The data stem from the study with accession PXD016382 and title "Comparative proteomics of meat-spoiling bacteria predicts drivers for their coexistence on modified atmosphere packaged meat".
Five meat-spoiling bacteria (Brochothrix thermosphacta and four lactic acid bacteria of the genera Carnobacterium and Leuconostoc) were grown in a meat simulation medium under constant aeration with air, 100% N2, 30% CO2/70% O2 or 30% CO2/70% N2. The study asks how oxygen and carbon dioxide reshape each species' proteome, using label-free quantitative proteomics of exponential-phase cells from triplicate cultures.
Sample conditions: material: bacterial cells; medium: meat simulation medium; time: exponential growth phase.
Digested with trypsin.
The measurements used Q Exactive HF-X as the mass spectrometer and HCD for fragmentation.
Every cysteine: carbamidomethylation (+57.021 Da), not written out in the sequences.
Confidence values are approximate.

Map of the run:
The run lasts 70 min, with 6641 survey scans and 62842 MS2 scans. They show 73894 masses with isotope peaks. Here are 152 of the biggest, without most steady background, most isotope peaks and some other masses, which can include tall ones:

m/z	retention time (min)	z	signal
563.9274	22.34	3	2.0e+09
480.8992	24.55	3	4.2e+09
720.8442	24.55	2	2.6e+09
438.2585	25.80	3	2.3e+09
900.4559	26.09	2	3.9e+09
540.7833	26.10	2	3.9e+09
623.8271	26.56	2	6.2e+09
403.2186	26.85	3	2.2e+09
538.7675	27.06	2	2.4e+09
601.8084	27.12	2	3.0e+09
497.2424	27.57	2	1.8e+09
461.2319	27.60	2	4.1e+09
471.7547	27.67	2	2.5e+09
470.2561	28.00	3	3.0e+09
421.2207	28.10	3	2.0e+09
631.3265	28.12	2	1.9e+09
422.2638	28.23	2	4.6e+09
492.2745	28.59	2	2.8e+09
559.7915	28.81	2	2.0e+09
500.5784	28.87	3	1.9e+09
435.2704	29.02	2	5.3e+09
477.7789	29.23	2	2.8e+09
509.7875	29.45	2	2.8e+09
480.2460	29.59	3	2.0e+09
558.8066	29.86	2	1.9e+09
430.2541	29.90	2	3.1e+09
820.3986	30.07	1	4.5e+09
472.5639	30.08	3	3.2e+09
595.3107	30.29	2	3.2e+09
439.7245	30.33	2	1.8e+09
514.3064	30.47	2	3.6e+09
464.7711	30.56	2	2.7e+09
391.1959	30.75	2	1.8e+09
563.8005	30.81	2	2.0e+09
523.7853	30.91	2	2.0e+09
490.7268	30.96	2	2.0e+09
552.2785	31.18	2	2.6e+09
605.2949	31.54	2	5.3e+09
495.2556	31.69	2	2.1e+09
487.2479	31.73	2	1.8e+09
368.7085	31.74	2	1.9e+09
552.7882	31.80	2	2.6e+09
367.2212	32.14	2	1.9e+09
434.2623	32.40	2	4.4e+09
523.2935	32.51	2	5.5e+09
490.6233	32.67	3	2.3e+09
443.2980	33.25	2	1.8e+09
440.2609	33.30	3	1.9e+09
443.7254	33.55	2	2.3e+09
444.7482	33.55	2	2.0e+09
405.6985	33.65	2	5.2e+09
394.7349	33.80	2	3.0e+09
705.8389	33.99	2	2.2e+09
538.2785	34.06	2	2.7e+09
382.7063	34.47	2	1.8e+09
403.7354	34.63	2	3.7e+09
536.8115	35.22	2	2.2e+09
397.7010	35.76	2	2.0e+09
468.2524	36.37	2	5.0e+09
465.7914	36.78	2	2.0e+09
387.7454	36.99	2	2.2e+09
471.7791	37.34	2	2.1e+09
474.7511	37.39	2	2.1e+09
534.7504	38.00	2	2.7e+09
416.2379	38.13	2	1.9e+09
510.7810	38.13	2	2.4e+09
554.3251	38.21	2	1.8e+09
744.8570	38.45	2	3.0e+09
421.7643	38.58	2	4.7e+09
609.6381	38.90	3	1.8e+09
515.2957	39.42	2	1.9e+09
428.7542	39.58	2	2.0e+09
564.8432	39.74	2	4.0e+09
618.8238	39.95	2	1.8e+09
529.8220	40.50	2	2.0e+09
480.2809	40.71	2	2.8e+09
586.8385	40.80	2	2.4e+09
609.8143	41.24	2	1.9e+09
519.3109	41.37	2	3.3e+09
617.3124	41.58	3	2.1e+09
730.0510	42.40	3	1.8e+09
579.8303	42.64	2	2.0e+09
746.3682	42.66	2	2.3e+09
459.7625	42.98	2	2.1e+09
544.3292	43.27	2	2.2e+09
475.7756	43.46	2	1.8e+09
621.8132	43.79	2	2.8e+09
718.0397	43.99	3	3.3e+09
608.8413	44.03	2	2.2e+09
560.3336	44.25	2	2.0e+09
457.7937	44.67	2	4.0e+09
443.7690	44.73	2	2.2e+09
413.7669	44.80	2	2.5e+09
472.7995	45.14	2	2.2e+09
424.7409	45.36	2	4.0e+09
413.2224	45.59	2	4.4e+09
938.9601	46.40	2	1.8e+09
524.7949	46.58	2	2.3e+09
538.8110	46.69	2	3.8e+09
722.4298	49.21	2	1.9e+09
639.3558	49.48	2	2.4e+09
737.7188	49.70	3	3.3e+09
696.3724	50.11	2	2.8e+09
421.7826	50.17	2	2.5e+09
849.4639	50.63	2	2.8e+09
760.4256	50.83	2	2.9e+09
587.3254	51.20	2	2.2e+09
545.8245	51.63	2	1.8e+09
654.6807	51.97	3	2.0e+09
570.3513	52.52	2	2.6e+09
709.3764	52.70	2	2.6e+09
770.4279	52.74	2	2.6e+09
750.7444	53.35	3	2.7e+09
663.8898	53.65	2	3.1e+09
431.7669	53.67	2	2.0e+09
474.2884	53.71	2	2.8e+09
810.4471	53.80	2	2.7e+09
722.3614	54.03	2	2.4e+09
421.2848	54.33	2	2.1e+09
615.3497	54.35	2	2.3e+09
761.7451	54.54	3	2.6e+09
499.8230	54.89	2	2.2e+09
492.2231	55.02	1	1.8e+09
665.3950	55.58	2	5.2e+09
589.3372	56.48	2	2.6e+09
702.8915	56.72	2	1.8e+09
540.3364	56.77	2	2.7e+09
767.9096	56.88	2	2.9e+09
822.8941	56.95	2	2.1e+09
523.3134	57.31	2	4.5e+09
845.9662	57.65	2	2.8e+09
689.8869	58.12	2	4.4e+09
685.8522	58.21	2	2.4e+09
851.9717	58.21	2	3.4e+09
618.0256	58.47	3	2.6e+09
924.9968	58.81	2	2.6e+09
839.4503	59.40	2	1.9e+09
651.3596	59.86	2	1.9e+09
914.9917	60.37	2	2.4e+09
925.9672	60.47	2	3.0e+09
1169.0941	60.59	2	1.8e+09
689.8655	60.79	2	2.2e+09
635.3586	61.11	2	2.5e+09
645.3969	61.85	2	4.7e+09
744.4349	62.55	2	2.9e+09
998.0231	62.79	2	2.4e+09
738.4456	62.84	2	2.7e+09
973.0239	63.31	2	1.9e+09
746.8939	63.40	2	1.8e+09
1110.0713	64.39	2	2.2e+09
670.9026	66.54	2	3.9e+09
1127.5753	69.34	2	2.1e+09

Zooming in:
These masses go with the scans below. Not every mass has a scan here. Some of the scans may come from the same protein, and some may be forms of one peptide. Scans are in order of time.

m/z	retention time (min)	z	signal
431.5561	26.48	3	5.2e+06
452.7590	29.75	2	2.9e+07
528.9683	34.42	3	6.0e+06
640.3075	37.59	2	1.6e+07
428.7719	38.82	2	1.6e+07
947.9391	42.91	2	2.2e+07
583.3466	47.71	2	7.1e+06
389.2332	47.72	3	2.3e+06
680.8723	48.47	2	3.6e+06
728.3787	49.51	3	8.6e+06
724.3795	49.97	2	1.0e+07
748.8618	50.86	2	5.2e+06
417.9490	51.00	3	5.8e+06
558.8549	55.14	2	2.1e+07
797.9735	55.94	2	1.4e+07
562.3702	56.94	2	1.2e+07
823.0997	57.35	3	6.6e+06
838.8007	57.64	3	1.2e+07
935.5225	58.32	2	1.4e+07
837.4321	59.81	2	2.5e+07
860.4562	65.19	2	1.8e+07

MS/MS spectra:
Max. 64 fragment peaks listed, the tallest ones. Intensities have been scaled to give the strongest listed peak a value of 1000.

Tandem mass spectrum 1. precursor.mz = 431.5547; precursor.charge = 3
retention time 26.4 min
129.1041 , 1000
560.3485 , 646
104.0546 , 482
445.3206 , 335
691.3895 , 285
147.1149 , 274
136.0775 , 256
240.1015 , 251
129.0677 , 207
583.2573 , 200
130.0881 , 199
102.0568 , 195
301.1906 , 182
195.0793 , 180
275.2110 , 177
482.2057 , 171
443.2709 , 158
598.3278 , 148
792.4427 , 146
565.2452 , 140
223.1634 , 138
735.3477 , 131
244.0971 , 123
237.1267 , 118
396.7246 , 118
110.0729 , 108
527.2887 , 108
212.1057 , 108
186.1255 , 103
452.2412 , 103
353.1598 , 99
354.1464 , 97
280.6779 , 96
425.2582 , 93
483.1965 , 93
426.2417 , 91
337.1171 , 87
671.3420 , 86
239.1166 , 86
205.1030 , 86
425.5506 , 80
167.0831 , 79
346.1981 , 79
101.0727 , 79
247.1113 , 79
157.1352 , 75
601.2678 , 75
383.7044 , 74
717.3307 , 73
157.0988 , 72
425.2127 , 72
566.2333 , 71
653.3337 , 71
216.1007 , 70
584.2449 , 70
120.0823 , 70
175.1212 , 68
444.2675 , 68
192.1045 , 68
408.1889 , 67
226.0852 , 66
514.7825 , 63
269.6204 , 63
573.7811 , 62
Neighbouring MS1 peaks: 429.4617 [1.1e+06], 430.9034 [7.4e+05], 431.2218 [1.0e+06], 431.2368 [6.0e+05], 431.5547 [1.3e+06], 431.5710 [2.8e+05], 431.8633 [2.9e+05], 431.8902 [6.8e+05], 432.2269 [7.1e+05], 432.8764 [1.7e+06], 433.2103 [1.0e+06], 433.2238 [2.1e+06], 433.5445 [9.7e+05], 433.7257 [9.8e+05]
Best hit: QQNETMDGLKK with an M+1 precursor
How sure: 0.99
Peak assignments:
mz,ion
101.0727,a1
102.0568,imm. E
104.0546,imm. M
129.1041,y1-H2O
130.0881,y1-NH3
147.1149,y1
216.1007,internal-NE-CO
223.1634,y4²⁺
226.0852,internal-NE-H2O
239.1166,b2-H2O
240.1015,b2-NH3
244.0971,internal-NE
275.2110,y2
280.6779,y5²⁺
346.1981,y6²⁺
353.1598,b3-H2O
354.1464,b3-NH3
396.7246,y7²⁺
425.2127,prec-H2O³⁺
425.5506,prec-NH3³⁺
445.3206,y4
452.2412,y8-H2O²⁺
482.2057,b4-H2O
483.1965,b4-NH3
560.3485,y5
573.7811,y10-NH3²⁺
583.2573,b5-H2O
584.2449,b5-NH3
601.2678,b5
691.3895,y6
792.4427,y7

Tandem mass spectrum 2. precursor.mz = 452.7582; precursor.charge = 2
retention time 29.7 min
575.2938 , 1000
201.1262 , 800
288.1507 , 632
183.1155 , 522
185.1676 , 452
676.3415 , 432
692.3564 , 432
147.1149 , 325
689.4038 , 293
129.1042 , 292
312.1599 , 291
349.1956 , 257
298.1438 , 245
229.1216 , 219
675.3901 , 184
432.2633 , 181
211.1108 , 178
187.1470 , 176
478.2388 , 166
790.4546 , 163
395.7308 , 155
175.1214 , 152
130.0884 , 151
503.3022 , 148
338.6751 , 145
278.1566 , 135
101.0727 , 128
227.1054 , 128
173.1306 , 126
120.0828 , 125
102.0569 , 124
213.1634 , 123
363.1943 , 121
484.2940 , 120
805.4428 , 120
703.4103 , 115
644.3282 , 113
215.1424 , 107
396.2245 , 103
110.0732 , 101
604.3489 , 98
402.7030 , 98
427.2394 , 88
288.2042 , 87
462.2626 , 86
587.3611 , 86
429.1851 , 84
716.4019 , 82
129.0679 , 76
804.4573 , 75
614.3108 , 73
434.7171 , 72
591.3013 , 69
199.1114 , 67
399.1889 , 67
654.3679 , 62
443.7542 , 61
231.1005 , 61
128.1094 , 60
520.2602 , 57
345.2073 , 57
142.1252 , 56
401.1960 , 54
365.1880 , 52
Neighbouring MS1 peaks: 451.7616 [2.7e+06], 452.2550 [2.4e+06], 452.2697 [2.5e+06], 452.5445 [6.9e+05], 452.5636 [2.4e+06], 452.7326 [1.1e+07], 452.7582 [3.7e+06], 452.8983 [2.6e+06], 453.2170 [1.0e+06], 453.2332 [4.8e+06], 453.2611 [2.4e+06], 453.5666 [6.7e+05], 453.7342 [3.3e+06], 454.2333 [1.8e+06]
Best hit: VLTEVSEK
How sure: 0.99
Peak assignments:
mz,ion
102.0569,imm. E
129.1042,y1-H2O
130.0884,y1-NH3
147.1149,y1
185.1676,a2
213.1634,b2
363.1943,y3
443.7542,prec-H2O²⁺
462.2626,y4
591.3013,y5
692.3564,y6
805.4428,y7

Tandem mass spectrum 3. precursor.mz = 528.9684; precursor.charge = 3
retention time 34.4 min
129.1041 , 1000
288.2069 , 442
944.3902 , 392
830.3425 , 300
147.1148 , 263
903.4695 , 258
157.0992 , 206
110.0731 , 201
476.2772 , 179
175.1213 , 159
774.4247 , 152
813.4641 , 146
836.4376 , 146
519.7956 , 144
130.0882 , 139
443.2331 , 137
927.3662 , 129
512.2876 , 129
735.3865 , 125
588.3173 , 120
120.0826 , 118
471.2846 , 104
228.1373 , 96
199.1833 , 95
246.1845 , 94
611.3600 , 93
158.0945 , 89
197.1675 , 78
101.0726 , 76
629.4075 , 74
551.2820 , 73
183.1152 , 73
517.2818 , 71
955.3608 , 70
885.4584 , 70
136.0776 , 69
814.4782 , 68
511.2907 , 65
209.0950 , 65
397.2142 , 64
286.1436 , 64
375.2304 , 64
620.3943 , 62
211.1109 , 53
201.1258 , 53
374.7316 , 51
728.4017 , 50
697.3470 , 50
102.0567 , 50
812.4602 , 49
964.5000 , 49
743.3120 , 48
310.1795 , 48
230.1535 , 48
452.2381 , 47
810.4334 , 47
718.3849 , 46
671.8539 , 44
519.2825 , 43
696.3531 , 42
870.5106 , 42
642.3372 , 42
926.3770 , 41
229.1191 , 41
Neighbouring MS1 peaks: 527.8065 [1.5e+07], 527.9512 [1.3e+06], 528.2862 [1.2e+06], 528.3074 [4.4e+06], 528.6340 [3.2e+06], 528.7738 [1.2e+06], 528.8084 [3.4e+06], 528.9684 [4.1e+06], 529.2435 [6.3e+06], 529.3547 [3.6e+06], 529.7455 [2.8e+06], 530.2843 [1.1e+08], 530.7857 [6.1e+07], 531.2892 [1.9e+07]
Best hit: KILQHQTFANDLR with an M+1 precursor
How sure: 0.99
Peak assignments:
mz,ion
101.0726,imm. Q
110.0731,imm. H
120.0826,imm. F
158.0945,y1-NH3
175.1213,y1
288.2069,y2
374.7316,b6²⁺
375.2304,b6²⁺ M+1
517.2818,y4
551.2820,y9²⁺
588.3173,y5
620.3943,b5
671.8539,y11²⁺
728.4017,y12²⁺
735.3865,y6
836.4376,y7
964.5000,y8

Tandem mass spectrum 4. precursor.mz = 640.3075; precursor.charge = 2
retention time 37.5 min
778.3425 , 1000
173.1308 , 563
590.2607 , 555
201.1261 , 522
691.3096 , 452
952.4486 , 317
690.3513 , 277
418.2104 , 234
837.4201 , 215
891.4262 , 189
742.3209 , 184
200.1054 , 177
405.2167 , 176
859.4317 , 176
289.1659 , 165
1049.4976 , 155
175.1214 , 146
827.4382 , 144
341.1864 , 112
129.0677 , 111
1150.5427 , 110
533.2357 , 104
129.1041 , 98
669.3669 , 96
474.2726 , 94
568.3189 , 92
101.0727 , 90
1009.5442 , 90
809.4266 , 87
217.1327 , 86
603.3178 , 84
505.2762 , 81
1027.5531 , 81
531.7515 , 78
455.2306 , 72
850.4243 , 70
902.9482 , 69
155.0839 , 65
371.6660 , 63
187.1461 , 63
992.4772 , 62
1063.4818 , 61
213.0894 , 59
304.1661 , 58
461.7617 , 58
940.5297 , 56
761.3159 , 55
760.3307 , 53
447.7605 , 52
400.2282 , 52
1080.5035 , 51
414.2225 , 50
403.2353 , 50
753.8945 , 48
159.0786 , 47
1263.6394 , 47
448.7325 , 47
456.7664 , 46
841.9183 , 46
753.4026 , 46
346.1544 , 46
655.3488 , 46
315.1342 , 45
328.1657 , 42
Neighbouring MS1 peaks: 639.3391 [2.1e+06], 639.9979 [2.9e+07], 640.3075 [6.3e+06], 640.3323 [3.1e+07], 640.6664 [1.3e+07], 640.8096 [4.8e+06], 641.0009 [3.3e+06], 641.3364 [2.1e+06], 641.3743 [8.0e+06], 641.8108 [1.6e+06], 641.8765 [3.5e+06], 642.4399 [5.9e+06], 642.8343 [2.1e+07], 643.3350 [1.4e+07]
Best hit: AGAQDFSEAVER
How sure: 0.99
Peak assignments:
mz,ion
101.0727,a2
129.0677,b2
175.1214,y1
200.1054,b3
304.1661,y2
315.1342,internal-AQD
328.1657,b4
403.2353,y3
474.2726,y4
531.7515,y9-H2O²⁺
590.2607,b6
603.3178,y5
690.3513,y6
837.4201,y7
952.4486,y8
1063.4818,y9-NH3
1080.5035,y9

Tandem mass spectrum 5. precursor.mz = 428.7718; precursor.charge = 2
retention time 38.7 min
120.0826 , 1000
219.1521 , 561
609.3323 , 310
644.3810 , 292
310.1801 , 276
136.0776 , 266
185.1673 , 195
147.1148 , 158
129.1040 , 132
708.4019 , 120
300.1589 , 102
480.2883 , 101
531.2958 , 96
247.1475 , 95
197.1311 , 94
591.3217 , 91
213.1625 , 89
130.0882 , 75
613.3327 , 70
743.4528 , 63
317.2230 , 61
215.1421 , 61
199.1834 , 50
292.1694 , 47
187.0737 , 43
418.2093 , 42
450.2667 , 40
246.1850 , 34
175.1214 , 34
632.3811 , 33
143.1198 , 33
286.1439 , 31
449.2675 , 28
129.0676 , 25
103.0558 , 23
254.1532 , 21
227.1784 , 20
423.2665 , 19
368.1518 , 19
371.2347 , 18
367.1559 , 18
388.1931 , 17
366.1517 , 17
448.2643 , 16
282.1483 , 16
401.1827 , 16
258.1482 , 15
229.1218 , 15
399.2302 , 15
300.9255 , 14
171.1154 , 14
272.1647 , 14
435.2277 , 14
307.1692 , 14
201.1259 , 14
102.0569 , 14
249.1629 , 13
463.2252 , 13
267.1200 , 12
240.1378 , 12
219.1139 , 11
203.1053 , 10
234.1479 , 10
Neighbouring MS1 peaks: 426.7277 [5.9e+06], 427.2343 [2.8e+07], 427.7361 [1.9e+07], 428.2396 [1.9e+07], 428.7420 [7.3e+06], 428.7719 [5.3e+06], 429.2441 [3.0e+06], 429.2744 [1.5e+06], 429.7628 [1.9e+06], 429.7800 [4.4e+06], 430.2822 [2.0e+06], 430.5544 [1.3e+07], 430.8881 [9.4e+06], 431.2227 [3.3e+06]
Best hit: IVIINER
How sure: 0.99
Peak assignments:
mz,ion
102.0569,imm. E
175.1214,y1
185.1673,a2
213.1625,b2
401.1827,y3-NH3
418.2093,y3
531.2958,y4
644.3810,y5
743.4528,y6
Likely interfering peptide: FVEGLYK (2+, m/z 428.24): y1 147.1148, b2 247.1475, y2 310.1801, y3 423.2665, y4 480.2883, y5 609.3323, y6 708.4019

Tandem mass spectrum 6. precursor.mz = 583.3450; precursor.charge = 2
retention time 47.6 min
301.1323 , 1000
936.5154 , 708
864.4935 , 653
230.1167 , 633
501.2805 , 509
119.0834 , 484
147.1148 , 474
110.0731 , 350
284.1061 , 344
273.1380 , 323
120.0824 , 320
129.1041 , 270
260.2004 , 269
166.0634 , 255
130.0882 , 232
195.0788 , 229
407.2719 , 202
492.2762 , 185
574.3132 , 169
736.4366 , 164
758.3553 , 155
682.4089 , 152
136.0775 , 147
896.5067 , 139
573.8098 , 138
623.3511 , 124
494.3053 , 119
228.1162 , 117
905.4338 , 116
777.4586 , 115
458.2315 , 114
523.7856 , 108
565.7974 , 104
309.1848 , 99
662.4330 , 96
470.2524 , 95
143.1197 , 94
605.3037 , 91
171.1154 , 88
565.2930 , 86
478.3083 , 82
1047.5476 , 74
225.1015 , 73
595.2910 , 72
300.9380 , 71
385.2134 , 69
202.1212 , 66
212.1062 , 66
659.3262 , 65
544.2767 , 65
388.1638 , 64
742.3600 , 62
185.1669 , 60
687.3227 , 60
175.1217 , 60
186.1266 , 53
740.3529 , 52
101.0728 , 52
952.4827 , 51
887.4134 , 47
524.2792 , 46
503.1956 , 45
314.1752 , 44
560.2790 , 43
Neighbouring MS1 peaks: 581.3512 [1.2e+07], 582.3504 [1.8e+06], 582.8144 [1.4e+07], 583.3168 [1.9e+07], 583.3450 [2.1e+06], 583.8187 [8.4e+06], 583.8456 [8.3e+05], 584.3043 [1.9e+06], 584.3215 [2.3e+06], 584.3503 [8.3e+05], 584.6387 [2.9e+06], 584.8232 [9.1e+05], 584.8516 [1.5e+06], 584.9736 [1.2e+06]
Best hit: GLVDVVIGTHR
How sure: 0.90
Peak assignments:
mz,ion
110.0731,imm. H
143.1197,a2
171.1154,b2
175.1217,y1
385.2134,b4
470.2524,y4
682.4089,y6
896.5067,y8
Likely interfering peptide: YHSDLAAFLK (2+, m/z 582.81): y1 147.1148, y2 260.2004, b2 301.1323, b3 388.1638, y3 407.2719, y4 478.3083, b4 503.1956, y6 662.4330, b6 687.3227, b7 758.3553, y7 777.4586, y8 864.4935, b8 905.4338

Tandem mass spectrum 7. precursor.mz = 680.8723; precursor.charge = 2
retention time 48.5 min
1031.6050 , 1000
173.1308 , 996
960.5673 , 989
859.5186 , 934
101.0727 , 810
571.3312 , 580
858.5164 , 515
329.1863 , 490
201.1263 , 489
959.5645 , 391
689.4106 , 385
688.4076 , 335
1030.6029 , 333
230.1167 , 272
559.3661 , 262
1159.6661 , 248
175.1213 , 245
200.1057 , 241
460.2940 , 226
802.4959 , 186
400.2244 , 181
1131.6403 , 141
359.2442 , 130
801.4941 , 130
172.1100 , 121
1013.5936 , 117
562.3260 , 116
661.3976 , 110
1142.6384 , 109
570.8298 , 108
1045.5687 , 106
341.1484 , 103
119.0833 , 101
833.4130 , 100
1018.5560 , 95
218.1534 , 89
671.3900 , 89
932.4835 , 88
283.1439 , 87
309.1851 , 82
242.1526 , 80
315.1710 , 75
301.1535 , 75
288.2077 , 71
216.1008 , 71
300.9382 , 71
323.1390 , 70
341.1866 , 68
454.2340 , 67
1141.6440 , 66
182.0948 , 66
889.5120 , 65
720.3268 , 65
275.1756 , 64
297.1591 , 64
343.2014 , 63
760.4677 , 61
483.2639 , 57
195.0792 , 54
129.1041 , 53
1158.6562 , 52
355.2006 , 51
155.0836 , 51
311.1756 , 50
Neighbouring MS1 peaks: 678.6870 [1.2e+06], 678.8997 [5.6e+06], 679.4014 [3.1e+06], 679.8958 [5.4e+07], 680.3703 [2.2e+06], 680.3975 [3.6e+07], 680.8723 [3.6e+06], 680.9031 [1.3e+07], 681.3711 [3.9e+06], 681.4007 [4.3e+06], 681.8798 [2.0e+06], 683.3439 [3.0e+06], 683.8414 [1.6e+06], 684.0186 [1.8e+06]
Best hit: NTVLVIVSDEDR with an M+1 precursor
How sure: 0.65
Peak assignments:
mz,ion
175.1213,y1
216.1008,b2
297.1591,b3-H2O
315.1710,b3
720.3268,y6
833.4130,y7
932.4835,y8
1045.5687,y9

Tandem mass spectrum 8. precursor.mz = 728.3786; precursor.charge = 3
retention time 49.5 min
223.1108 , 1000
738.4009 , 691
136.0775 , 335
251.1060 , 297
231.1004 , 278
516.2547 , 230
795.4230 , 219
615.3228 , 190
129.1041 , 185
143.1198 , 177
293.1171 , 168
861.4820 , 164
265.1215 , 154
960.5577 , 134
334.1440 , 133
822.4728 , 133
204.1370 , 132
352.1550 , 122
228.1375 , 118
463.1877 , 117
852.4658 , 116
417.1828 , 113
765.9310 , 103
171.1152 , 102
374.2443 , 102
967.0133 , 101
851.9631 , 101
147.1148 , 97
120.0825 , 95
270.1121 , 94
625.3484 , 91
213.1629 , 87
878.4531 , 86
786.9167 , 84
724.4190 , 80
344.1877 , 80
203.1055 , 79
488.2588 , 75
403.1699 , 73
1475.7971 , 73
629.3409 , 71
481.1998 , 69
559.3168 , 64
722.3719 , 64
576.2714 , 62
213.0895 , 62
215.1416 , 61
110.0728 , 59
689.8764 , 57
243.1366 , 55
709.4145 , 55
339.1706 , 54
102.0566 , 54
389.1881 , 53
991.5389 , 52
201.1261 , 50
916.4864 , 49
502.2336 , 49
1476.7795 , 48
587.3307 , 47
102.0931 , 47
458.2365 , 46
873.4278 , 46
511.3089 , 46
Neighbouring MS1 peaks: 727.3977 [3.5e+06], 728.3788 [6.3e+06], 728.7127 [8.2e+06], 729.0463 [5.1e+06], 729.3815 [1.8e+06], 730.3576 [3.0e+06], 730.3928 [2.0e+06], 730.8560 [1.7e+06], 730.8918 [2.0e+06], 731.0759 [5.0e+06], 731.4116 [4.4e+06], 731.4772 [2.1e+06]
Best hit: SYTELNPGDFVVHVNHGIGK
How sure: 0.99
Peak assignments:
mz,ion
102.0566,imm. E
110.0728,imm. H
120.0825,imm. F
129.1041,y1-H2O
136.0775,imm. Y
143.1198,internal-GI-CO
147.1148,y1
171.1152,internal-GI
203.1055,internal-TE-CO
204.1370,y2
213.0895,internal-TE-H2O
215.1416,internal-EL-CO
223.1108,a2
228.1375,internal-LN
231.1004,internal-TE
243.1366,internal-EL
251.1060,b2
265.1215,internal-YT
270.1121,internal-PGD
334.1440,b3-H2O
344.1877,internal-TEL
352.1550,b3
374.2443,y4
417.1828,internal-PGDF
463.1877,b4-H2O
481.1998,b4
511.3089,y5
516.2547,internal-PGDFV
576.2714,b5-H2O
615.3228,internal-PGDFVV
625.3484,y6
689.8764,y13²⁺
722.3719,prec-H2O³⁺
724.4190,y7
738.4009,y14²⁺
786.9167,y15-NH3²⁺
795.4230,y15²⁺
851.9631,y16²⁺
852.4658,y16²⁺ M+1
861.4820,y8
916.4864,y17²⁺
960.5577,y9
967.0133,y18²⁺
1475.7971,y14

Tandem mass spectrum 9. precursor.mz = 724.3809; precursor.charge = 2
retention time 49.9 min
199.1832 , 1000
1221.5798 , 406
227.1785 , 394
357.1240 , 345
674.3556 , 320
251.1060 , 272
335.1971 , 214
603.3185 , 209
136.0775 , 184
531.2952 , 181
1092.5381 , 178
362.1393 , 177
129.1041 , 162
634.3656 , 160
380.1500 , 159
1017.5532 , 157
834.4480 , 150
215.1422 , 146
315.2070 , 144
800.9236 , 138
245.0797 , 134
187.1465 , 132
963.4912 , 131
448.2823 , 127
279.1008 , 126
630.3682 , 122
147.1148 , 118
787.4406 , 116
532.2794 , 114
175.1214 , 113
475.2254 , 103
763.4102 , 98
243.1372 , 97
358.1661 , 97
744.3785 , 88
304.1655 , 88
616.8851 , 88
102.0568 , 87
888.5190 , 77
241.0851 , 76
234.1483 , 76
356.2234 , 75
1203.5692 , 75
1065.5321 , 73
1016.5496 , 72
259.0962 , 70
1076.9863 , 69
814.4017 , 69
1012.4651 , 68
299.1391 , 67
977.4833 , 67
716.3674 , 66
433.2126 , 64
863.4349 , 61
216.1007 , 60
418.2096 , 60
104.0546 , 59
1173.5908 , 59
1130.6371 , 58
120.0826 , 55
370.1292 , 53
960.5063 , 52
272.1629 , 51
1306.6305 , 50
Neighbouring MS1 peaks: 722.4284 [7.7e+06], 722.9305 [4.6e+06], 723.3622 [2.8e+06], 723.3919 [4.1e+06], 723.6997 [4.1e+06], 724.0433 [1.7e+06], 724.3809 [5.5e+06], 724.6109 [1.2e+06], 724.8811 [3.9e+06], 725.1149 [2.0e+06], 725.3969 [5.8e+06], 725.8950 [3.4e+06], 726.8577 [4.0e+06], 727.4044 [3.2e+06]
Best hit: LIEEEAEWITSK
How sure: 0.99
Peak assignments:
mz,ion
102.0568,imm. E
129.1041,y1-H2O
147.1148,y1
199.1832,a2
227.1785,b2
234.1483,y2
335.1971,y3
356.2234,b3
448.2823,y4
634.3656,y5
763.4102,y6
814.4017,b7
834.4480,y7
963.4912,y8
1092.5381,y9
1203.5692,y10-H2O
1221.5798,y10

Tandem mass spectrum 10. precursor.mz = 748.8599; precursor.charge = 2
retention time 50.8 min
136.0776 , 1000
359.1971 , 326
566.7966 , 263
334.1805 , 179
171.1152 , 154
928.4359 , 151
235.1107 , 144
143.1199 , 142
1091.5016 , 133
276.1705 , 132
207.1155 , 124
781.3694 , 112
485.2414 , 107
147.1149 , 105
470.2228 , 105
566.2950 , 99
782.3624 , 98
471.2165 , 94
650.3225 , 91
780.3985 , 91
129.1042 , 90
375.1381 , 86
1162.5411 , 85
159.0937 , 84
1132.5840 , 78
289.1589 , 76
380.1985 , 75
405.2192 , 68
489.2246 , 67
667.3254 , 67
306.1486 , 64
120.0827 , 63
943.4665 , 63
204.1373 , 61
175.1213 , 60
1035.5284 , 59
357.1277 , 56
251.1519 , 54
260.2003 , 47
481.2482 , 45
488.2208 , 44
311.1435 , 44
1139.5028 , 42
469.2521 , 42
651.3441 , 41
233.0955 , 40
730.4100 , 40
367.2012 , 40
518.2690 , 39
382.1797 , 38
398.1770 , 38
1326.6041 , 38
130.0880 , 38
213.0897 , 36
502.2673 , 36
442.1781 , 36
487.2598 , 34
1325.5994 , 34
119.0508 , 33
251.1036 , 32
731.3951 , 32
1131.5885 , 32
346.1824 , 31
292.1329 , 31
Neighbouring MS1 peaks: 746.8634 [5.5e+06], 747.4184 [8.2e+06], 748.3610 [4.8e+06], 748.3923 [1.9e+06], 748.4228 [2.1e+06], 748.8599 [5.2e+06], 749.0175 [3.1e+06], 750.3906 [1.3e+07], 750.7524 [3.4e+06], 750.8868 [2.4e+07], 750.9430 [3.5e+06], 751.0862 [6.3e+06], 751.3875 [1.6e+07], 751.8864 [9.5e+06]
Best hit: VAYAYFMYQPDK with an M+1 precursor
How sure: 0.99
Peak assignments:
mz,ion
120.0827,imm. F
129.1042,y1-H2O
130.0880,y1-NH3
136.0776,imm. Y
143.1199,a2
147.1149,y1
171.1152,b2
207.1155,internal-AY-CO
213.0897,internal-PD
235.1107,internal-AY
292.1329,internal-YQ
306.1486,internal-AYA
311.1435,internal-YF
334.1805,b3
359.1971,y3
382.1797,y6-H2O²⁺
398.1770,internal-YAY
405.2192,b4
469.2521,y4-H2O
487.2598,y4
650.3225,y5
781.3694,y6
928.4359,y7
1091.5016,y8
1162.5411,y9
1325.5994,y10
1326.6041,y10 M+1

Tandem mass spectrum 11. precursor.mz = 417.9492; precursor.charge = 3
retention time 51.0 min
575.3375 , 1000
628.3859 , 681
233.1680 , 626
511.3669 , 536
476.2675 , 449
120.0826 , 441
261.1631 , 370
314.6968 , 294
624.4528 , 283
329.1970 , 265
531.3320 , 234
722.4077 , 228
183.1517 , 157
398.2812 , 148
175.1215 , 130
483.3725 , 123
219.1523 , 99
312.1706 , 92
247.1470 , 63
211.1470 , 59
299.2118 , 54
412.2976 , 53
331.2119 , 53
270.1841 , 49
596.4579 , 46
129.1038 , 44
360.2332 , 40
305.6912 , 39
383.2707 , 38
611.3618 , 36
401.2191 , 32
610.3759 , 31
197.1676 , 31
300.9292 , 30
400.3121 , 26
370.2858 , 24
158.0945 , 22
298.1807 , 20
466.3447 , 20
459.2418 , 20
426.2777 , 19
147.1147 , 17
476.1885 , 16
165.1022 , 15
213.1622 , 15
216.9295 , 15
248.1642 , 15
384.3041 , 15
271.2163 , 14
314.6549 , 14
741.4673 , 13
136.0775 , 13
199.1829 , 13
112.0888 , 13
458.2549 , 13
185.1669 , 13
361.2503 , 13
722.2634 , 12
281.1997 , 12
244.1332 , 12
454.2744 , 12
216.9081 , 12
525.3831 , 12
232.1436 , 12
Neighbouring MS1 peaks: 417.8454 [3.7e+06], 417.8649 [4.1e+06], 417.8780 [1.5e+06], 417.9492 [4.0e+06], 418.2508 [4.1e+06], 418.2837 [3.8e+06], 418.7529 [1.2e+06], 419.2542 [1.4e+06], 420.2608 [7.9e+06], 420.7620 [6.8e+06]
Best hit: KGIVIIPLSGVR
How sure: 0.99
Peak assignments:
mz,ion
112.0888,imm. R-NH3
158.0945,y1-NH3
175.1215,y1
244.1332,internal-SGV
270.1841,internal-GIV
271.2163,a3
281.1997,b3-H2O
298.1807,internal-PLS
299.2118,b3
305.6912,y6-H2O²⁺
314.6968,y6²⁺
331.2119,y3
370.2858,a4
383.2707,internal-GIVI
398.2812,b4
401.2191,y4-NH3
454.2744,internal-PLSGV
483.3725,a5
511.3669,b5
531.3320,y5
596.4579,a6
610.3759,y6-H2O
611.3618,y6-NH3
624.4528,b6
628.3859,y6
741.4673,y7

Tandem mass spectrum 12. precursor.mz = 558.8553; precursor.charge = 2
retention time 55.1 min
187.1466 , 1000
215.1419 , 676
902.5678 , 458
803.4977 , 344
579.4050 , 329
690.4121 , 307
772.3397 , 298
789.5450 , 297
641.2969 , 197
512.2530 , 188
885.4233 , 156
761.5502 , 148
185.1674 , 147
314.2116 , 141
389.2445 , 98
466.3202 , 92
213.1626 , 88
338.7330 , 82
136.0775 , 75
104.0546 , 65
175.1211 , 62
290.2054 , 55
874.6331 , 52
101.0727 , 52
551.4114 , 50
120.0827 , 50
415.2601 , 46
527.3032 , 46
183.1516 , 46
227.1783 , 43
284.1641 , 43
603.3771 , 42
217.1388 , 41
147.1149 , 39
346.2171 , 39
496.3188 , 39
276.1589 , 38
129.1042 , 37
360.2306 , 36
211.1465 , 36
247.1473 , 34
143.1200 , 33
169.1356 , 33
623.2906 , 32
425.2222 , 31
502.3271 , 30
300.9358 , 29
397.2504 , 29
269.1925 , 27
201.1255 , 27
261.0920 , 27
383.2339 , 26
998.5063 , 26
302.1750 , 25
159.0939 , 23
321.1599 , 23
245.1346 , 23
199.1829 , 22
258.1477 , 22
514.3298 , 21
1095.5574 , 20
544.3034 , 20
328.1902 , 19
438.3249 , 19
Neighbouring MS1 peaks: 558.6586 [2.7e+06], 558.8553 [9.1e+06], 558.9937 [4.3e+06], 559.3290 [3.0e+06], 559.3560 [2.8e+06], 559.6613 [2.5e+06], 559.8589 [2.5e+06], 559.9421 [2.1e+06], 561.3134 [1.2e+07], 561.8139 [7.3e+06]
Best hit: TLVISTILEK
How sure: 0.99
Peak assignments:
mz,ion
129.1042,y1-H2O
147.1149,y1
185.1674,internal-LV-CO
187.1466,a2
199.1829,internal-IL-CO
201.1255,internal-IS
213.1626,internal-LV
215.1419,b2
227.1783,internal-IL
258.1477,y2-H2O
276.1589,y2
284.1641,internal-IST-H2O
302.1750,internal-IST
314.2116,b3
389.2445,y3
415.2601,internal-ISTI
496.3188,b5-H2O
502.3271,y4
514.3298,b5
603.3771,y5
690.4121,y6
803.4977,y7
902.5678,y8
Likely interfering peptide: RPVILPIIMESSYR (3+, m/z 558.66): y1 175.1211, y3 425.2222, b4 466.3202, y4 512.2530, b5 579.4050, y5 641.2969, y6 772.3397, b7 789.5450, y7 885.4233, y8 998.5063, y9 1095.5574

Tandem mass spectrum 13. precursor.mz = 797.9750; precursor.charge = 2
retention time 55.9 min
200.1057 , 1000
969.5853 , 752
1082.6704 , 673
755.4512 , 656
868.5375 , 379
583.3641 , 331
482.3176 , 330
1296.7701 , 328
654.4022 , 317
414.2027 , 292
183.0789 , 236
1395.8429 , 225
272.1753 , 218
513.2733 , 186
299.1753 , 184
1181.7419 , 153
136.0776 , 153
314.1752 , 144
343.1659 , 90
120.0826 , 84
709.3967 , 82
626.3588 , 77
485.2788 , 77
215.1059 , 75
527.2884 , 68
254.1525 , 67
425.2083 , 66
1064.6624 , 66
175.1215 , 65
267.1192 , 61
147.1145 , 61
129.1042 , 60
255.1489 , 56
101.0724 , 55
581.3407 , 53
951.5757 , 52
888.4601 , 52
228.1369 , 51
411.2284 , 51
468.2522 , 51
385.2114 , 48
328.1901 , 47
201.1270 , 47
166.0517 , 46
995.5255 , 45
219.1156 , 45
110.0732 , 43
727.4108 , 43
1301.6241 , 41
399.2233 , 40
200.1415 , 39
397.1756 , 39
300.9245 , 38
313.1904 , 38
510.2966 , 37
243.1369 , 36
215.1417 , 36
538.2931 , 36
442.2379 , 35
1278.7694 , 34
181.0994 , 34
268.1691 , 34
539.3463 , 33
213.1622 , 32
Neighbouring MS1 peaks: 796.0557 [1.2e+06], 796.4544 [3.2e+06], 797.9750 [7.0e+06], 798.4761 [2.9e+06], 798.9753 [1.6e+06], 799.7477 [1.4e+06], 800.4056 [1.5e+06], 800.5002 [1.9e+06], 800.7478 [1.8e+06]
Best hit: AQVDVLTLTATPIPR
How sure: 0.99
Peak assignments:
mz,ion
101.0724,imm. Q
175.1215,y1
183.0789,b2-NH3
200.1057,b2
200.1415,internal-QV-CO
213.1622,internal-VL
215.1059,internal-VD
215.1417,internal-LT
228.1369,internal-QV
255.1489,y2-NH3
272.1753,y2
299.1753,b3
314.1752,internal-VDV
328.1901,internal-DVL
343.1659,internal-QVD
397.1756,b4-NH3
414.2027,b4
442.2379,internal-QVDV
482.3176,y4
485.2788,a5
513.2733,b5
583.3641,y5
626.3588,b6
654.4022,y6
709.3967,b7-H2O
727.4108,b7
755.4512,y7
868.5375,y8
951.5757,y9-H2O
969.5853,y9
1064.6624,y10-H2O
1082.6704,y10
1181.7419,y11
1278.7694,y12-H2O
1296.7701,y12
1395.8429,y13

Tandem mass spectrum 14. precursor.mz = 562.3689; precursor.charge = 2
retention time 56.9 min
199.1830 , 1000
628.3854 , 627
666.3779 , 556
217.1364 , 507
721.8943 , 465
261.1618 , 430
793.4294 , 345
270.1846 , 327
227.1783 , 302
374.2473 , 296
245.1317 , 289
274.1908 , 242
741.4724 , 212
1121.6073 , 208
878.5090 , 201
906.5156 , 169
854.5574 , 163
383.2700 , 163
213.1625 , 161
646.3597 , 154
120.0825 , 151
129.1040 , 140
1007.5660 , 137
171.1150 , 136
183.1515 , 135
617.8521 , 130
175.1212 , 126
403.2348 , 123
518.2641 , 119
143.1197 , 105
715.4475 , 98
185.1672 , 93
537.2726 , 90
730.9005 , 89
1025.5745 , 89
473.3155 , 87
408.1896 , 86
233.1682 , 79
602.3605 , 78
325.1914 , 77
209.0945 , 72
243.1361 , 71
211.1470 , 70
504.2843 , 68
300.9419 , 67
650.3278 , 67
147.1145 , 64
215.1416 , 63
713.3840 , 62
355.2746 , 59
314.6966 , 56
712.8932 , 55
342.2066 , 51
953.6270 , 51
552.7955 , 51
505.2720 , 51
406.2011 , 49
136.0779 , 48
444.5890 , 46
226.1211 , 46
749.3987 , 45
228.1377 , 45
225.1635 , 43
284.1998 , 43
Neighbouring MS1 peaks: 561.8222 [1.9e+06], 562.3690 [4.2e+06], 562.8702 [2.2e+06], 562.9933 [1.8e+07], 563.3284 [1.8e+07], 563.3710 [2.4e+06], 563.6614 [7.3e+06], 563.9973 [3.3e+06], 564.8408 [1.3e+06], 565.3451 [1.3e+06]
Compared with scan 11, the neutral mass is about 128.10 Da lighter. The peaks in common include that scan's y1, y6, y6²⁺ and y7. Moved by the same mass: scan 11's b3 to 171.1150 (b2 here), b4 to 270.1846 (b3 here), b5 to 383.2700 (b4 here).
Best hit: GIVIIPLSGVR
How sure: 0.99
Peak assignments:
mz,ion
143.1197,a2
171.1150,b2
175.1212,y1
270.1846,b3
274.1908,y2
314.6966,y6²⁺
355.2746,a4
383.2700,b4
628.3854,y6
741.4724,y7
854.5574,y8
953.6270,y9
Likely interfering peptide: LIEPLNTLFKDEVR (3+, m/z 562.99): b2 227.1783, y3 403.2348, y4 518.2641, y5 646.3597, y6 793.4294, y7 906.5156, y8 1007.5660, y9 1121.6073

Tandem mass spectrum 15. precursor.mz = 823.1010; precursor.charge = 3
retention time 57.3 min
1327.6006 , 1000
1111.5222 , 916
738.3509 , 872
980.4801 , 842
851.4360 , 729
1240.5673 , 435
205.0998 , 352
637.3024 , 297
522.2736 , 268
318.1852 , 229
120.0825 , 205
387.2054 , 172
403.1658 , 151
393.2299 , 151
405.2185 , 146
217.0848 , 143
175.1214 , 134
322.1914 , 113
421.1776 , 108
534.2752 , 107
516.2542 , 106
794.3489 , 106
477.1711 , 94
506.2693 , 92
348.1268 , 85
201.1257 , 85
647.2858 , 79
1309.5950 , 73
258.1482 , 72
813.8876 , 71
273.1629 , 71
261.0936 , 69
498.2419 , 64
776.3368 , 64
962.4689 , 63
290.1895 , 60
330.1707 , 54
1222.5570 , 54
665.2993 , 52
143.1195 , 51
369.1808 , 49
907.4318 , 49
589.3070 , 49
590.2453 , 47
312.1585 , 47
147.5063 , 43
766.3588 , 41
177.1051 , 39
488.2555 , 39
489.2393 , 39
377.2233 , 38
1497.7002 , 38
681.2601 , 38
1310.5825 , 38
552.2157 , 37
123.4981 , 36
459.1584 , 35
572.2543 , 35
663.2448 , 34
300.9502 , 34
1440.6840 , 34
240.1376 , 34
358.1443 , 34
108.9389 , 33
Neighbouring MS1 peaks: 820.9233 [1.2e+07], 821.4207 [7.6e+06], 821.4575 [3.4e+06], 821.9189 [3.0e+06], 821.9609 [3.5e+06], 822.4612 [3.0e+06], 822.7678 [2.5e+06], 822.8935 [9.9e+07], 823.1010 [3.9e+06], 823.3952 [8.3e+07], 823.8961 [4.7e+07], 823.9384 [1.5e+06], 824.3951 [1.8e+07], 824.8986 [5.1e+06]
Best hit: none found

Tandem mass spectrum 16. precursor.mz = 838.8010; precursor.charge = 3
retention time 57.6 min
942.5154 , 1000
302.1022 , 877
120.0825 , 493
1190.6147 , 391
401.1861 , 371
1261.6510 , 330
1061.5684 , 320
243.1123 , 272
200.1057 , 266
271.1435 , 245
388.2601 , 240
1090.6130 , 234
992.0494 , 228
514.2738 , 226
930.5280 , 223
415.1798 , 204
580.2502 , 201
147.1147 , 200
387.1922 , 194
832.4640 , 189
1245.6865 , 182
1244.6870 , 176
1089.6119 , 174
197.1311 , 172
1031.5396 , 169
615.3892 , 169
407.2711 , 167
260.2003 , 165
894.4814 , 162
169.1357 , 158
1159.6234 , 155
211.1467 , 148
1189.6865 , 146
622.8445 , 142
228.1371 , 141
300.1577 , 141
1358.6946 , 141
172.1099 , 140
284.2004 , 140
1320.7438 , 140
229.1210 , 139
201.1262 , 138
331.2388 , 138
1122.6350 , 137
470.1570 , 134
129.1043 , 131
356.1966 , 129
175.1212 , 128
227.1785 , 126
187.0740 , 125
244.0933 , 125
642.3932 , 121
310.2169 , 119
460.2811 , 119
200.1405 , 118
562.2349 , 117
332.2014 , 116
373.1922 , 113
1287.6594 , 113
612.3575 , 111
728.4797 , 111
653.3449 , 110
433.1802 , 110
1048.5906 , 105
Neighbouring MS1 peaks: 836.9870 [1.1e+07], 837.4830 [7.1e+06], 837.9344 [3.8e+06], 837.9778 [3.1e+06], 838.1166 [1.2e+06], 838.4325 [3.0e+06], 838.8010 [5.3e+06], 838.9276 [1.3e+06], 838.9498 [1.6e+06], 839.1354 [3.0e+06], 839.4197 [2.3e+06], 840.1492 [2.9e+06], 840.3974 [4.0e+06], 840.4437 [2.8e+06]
Best hit: QAAFLVPTTILAQQHYESLVQR with an M+1 precursor
How sure: 0.90
Peak assignments:
mz,ion
120.0825,imm. F
172.1099,a2
175.1212,y1
200.1057,b2
271.1435,b3
300.1577,internal-PTT
310.2169,internal-LVP
332.2014,internal-AFL
401.1861,b4-NH3
514.2738,b5-NH3
612.3575,b6-H2O
832.4640,prec-H2O³⁺
894.4814,y7
942.5154,y16²⁺
992.0494,y17²⁺
1031.5396,y8
1048.5906,y18²⁺
1287.6594,y10
1358.6946,y11

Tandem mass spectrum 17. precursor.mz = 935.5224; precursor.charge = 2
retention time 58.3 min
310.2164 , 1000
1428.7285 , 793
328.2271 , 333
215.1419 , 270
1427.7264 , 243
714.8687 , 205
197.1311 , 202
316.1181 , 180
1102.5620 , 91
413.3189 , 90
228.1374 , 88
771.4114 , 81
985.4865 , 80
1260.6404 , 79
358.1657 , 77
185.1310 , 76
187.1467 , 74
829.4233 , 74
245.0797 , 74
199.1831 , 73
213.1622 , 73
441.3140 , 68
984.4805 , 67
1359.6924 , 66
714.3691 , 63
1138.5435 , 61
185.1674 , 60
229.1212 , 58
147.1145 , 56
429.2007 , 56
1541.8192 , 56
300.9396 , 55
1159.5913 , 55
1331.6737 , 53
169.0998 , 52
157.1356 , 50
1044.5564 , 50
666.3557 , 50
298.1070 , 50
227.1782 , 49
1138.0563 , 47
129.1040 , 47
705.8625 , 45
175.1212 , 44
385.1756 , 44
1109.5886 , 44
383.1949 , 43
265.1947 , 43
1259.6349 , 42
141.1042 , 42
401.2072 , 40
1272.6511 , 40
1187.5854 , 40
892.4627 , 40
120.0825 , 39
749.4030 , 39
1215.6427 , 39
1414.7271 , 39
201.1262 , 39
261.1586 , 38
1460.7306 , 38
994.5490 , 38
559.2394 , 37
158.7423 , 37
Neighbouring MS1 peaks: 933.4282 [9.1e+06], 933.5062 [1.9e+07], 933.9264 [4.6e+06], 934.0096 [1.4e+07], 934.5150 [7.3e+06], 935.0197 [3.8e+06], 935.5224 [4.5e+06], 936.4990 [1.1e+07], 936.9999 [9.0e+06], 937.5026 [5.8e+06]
Best hit: ITILPATDTIYTSSMLK with an M+2 precursor
How sure: 0.90
Peak assignments:
mz,ion
129.1040,y1-H2O
147.1145,y1
187.1467,a2
197.1311,b2-H2O
215.1419,b2
310.2164,b3-H2O
328.2271,b3
385.1756,internal-PATD
413.3189,a4
441.3140,b4
666.3557,y6
714.3691,y13²⁺
714.8687,y13²⁺ M+1
829.4233,y7
1259.6349,y11
1260.6404,y11 M+1
1427.7264,y13
1428.7285,y13 M+1

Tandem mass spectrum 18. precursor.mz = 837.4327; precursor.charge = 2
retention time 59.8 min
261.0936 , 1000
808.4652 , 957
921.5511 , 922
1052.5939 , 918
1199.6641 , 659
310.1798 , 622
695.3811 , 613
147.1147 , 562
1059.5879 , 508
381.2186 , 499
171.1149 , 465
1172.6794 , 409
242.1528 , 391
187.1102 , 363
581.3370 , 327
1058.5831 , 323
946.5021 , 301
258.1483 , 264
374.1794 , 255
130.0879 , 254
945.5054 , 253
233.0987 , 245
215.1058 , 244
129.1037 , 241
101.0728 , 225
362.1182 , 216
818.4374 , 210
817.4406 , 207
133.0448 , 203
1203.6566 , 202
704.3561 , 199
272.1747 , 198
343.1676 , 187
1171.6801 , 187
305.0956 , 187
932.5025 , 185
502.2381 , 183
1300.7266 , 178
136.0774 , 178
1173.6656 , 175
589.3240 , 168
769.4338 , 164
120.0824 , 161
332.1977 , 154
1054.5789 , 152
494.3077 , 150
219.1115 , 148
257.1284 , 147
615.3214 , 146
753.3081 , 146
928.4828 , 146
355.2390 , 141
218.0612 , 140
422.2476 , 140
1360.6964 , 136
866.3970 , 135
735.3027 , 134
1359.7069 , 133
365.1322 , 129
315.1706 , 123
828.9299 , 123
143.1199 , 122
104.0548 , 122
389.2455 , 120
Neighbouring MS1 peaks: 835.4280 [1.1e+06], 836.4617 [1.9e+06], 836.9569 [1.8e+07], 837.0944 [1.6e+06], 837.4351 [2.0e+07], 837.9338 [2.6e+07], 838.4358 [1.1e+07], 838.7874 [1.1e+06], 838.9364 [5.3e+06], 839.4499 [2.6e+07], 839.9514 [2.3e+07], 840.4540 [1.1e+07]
Best hit: DVQQGTLYFSLFQK
How sure: 0.90
Peak assignments:
mz,ion
101.0728,imm. Q
120.0824,imm. F
129.1037,y1-H2O
130.0879,y1-NH3
136.0774,imm. Y
147.1147,y1
187.1102,a2
215.1058,b2
258.1483,y2-NH3
315.1706,a3
343.1676,b3
422.2476,y3
769.4338,y6
828.9299,prec-NH3²⁺
932.5025,y7
1203.6566,y10

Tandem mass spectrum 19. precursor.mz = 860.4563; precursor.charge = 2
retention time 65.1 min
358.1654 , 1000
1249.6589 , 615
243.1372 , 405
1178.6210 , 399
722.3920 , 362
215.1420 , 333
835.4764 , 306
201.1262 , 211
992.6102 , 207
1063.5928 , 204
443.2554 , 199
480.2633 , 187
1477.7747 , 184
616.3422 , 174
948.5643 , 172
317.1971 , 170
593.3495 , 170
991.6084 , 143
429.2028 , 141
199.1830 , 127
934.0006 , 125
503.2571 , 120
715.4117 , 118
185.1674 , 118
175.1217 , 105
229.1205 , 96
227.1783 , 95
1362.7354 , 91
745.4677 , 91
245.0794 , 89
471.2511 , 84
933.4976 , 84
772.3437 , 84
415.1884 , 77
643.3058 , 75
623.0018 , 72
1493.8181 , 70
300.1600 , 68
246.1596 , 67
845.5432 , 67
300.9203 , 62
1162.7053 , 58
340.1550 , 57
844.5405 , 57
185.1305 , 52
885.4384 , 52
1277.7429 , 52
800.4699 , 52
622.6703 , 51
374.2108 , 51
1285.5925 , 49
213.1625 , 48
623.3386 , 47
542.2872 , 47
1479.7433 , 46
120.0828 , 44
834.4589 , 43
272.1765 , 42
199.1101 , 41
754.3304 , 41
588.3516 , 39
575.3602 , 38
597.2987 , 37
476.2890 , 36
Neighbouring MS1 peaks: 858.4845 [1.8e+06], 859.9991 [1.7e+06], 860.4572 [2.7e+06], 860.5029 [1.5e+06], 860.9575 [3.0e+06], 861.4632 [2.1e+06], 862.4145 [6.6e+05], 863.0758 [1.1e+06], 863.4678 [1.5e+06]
Best hit: IEDIADDLIELYAAR
How sure: 0.99
Peak assignments:
mz,ion
175.1217,y1
185.1305,internal-IA
201.1262,internal-DI-CO
215.1420,a2
229.1205,internal-DI
243.1372,b2
245.0794,internal-ED
246.1596,y2
300.1600,internal-DIA
317.1971,y3
340.1550,b3-H2O
358.1654,b3
415.1884,internal-DIAD
429.2028,internal-EDIA
471.2511,b4
480.2633,y4
542.2872,b5
593.3495,y5
722.3920,y6
754.3304,b7-H2O
772.3437,b7
835.4764,y7
885.4384,b8
948.5643,y8
1063.5928,y9
1178.6210,y10
1249.6589,y11
1362.7354,y12
1477.7747,y13
Likely interfering peptide: LLSEDGIFVAVVTISR (2+, m/z 860.00): b2 227.1783, b4 443.2554, y4 476.2890, y5 575.3602, y7 745.4677, y8 844.5405, y9 991.6084

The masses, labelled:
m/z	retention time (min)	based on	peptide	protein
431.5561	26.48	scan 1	QQNETMDGLKK with an M+1 precursor	mfd
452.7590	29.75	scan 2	VLTEVSEK	mfd
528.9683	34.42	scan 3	KILQHQTFANDLR with an M+1 precursor	mfd
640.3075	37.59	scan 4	AGAQDFSEAVER	mfd
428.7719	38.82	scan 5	IVIINER	mfd
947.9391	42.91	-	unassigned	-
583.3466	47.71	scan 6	GLVDVVIGTHR	mfd
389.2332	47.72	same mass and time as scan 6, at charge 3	GLVDVVIGTHR	mfd
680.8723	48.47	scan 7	NTVLVIVSDEDR with an M+1 precursor (uncertain)	mfd, if the peptide is right
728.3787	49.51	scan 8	SYTELNPGDFVVHVNHGIGK	mfd
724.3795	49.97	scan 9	LIEEEAEWITSK	mfd
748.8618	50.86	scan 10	VAYAYFMYQPDK with an M+1 precursor	mfd
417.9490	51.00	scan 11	KGIVIIPLSGVR	mfd
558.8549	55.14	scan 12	TLVISTILEK	mfd
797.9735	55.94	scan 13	AQVDVLTLTATPIPR	mfd
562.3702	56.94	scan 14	GIVIIPLSGVR	mfd
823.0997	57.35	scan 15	unassigned	-
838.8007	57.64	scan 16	QAAFLVPTTILAQQHYESLVQR with an M+1 precursor	mfd
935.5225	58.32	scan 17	ITILPATDTIYTSSMLK with an M+2 precursor	mfd
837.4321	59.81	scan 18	DVQQGTLYFSLFQK	mfd
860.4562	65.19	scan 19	IEDIADDLIELYAAR	mfd

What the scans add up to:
- Scans 1, 2, 3, 4, 5, 6, 8, 9, 10, 11, 12, 13, 14, 16, 17, 18 and 19: 17 peptides of Transcription-repair-coupling factor (mfd, A0AAW9JMN0). These scans cover residues 38-47, 114-125, 220-248, 321-332, 337-349, 354-367, 464-470, 494-513, 582-596, 672-693, 712-733, 768-782 and 930-949 of its 1177 residues. Scan 7 may belong here too.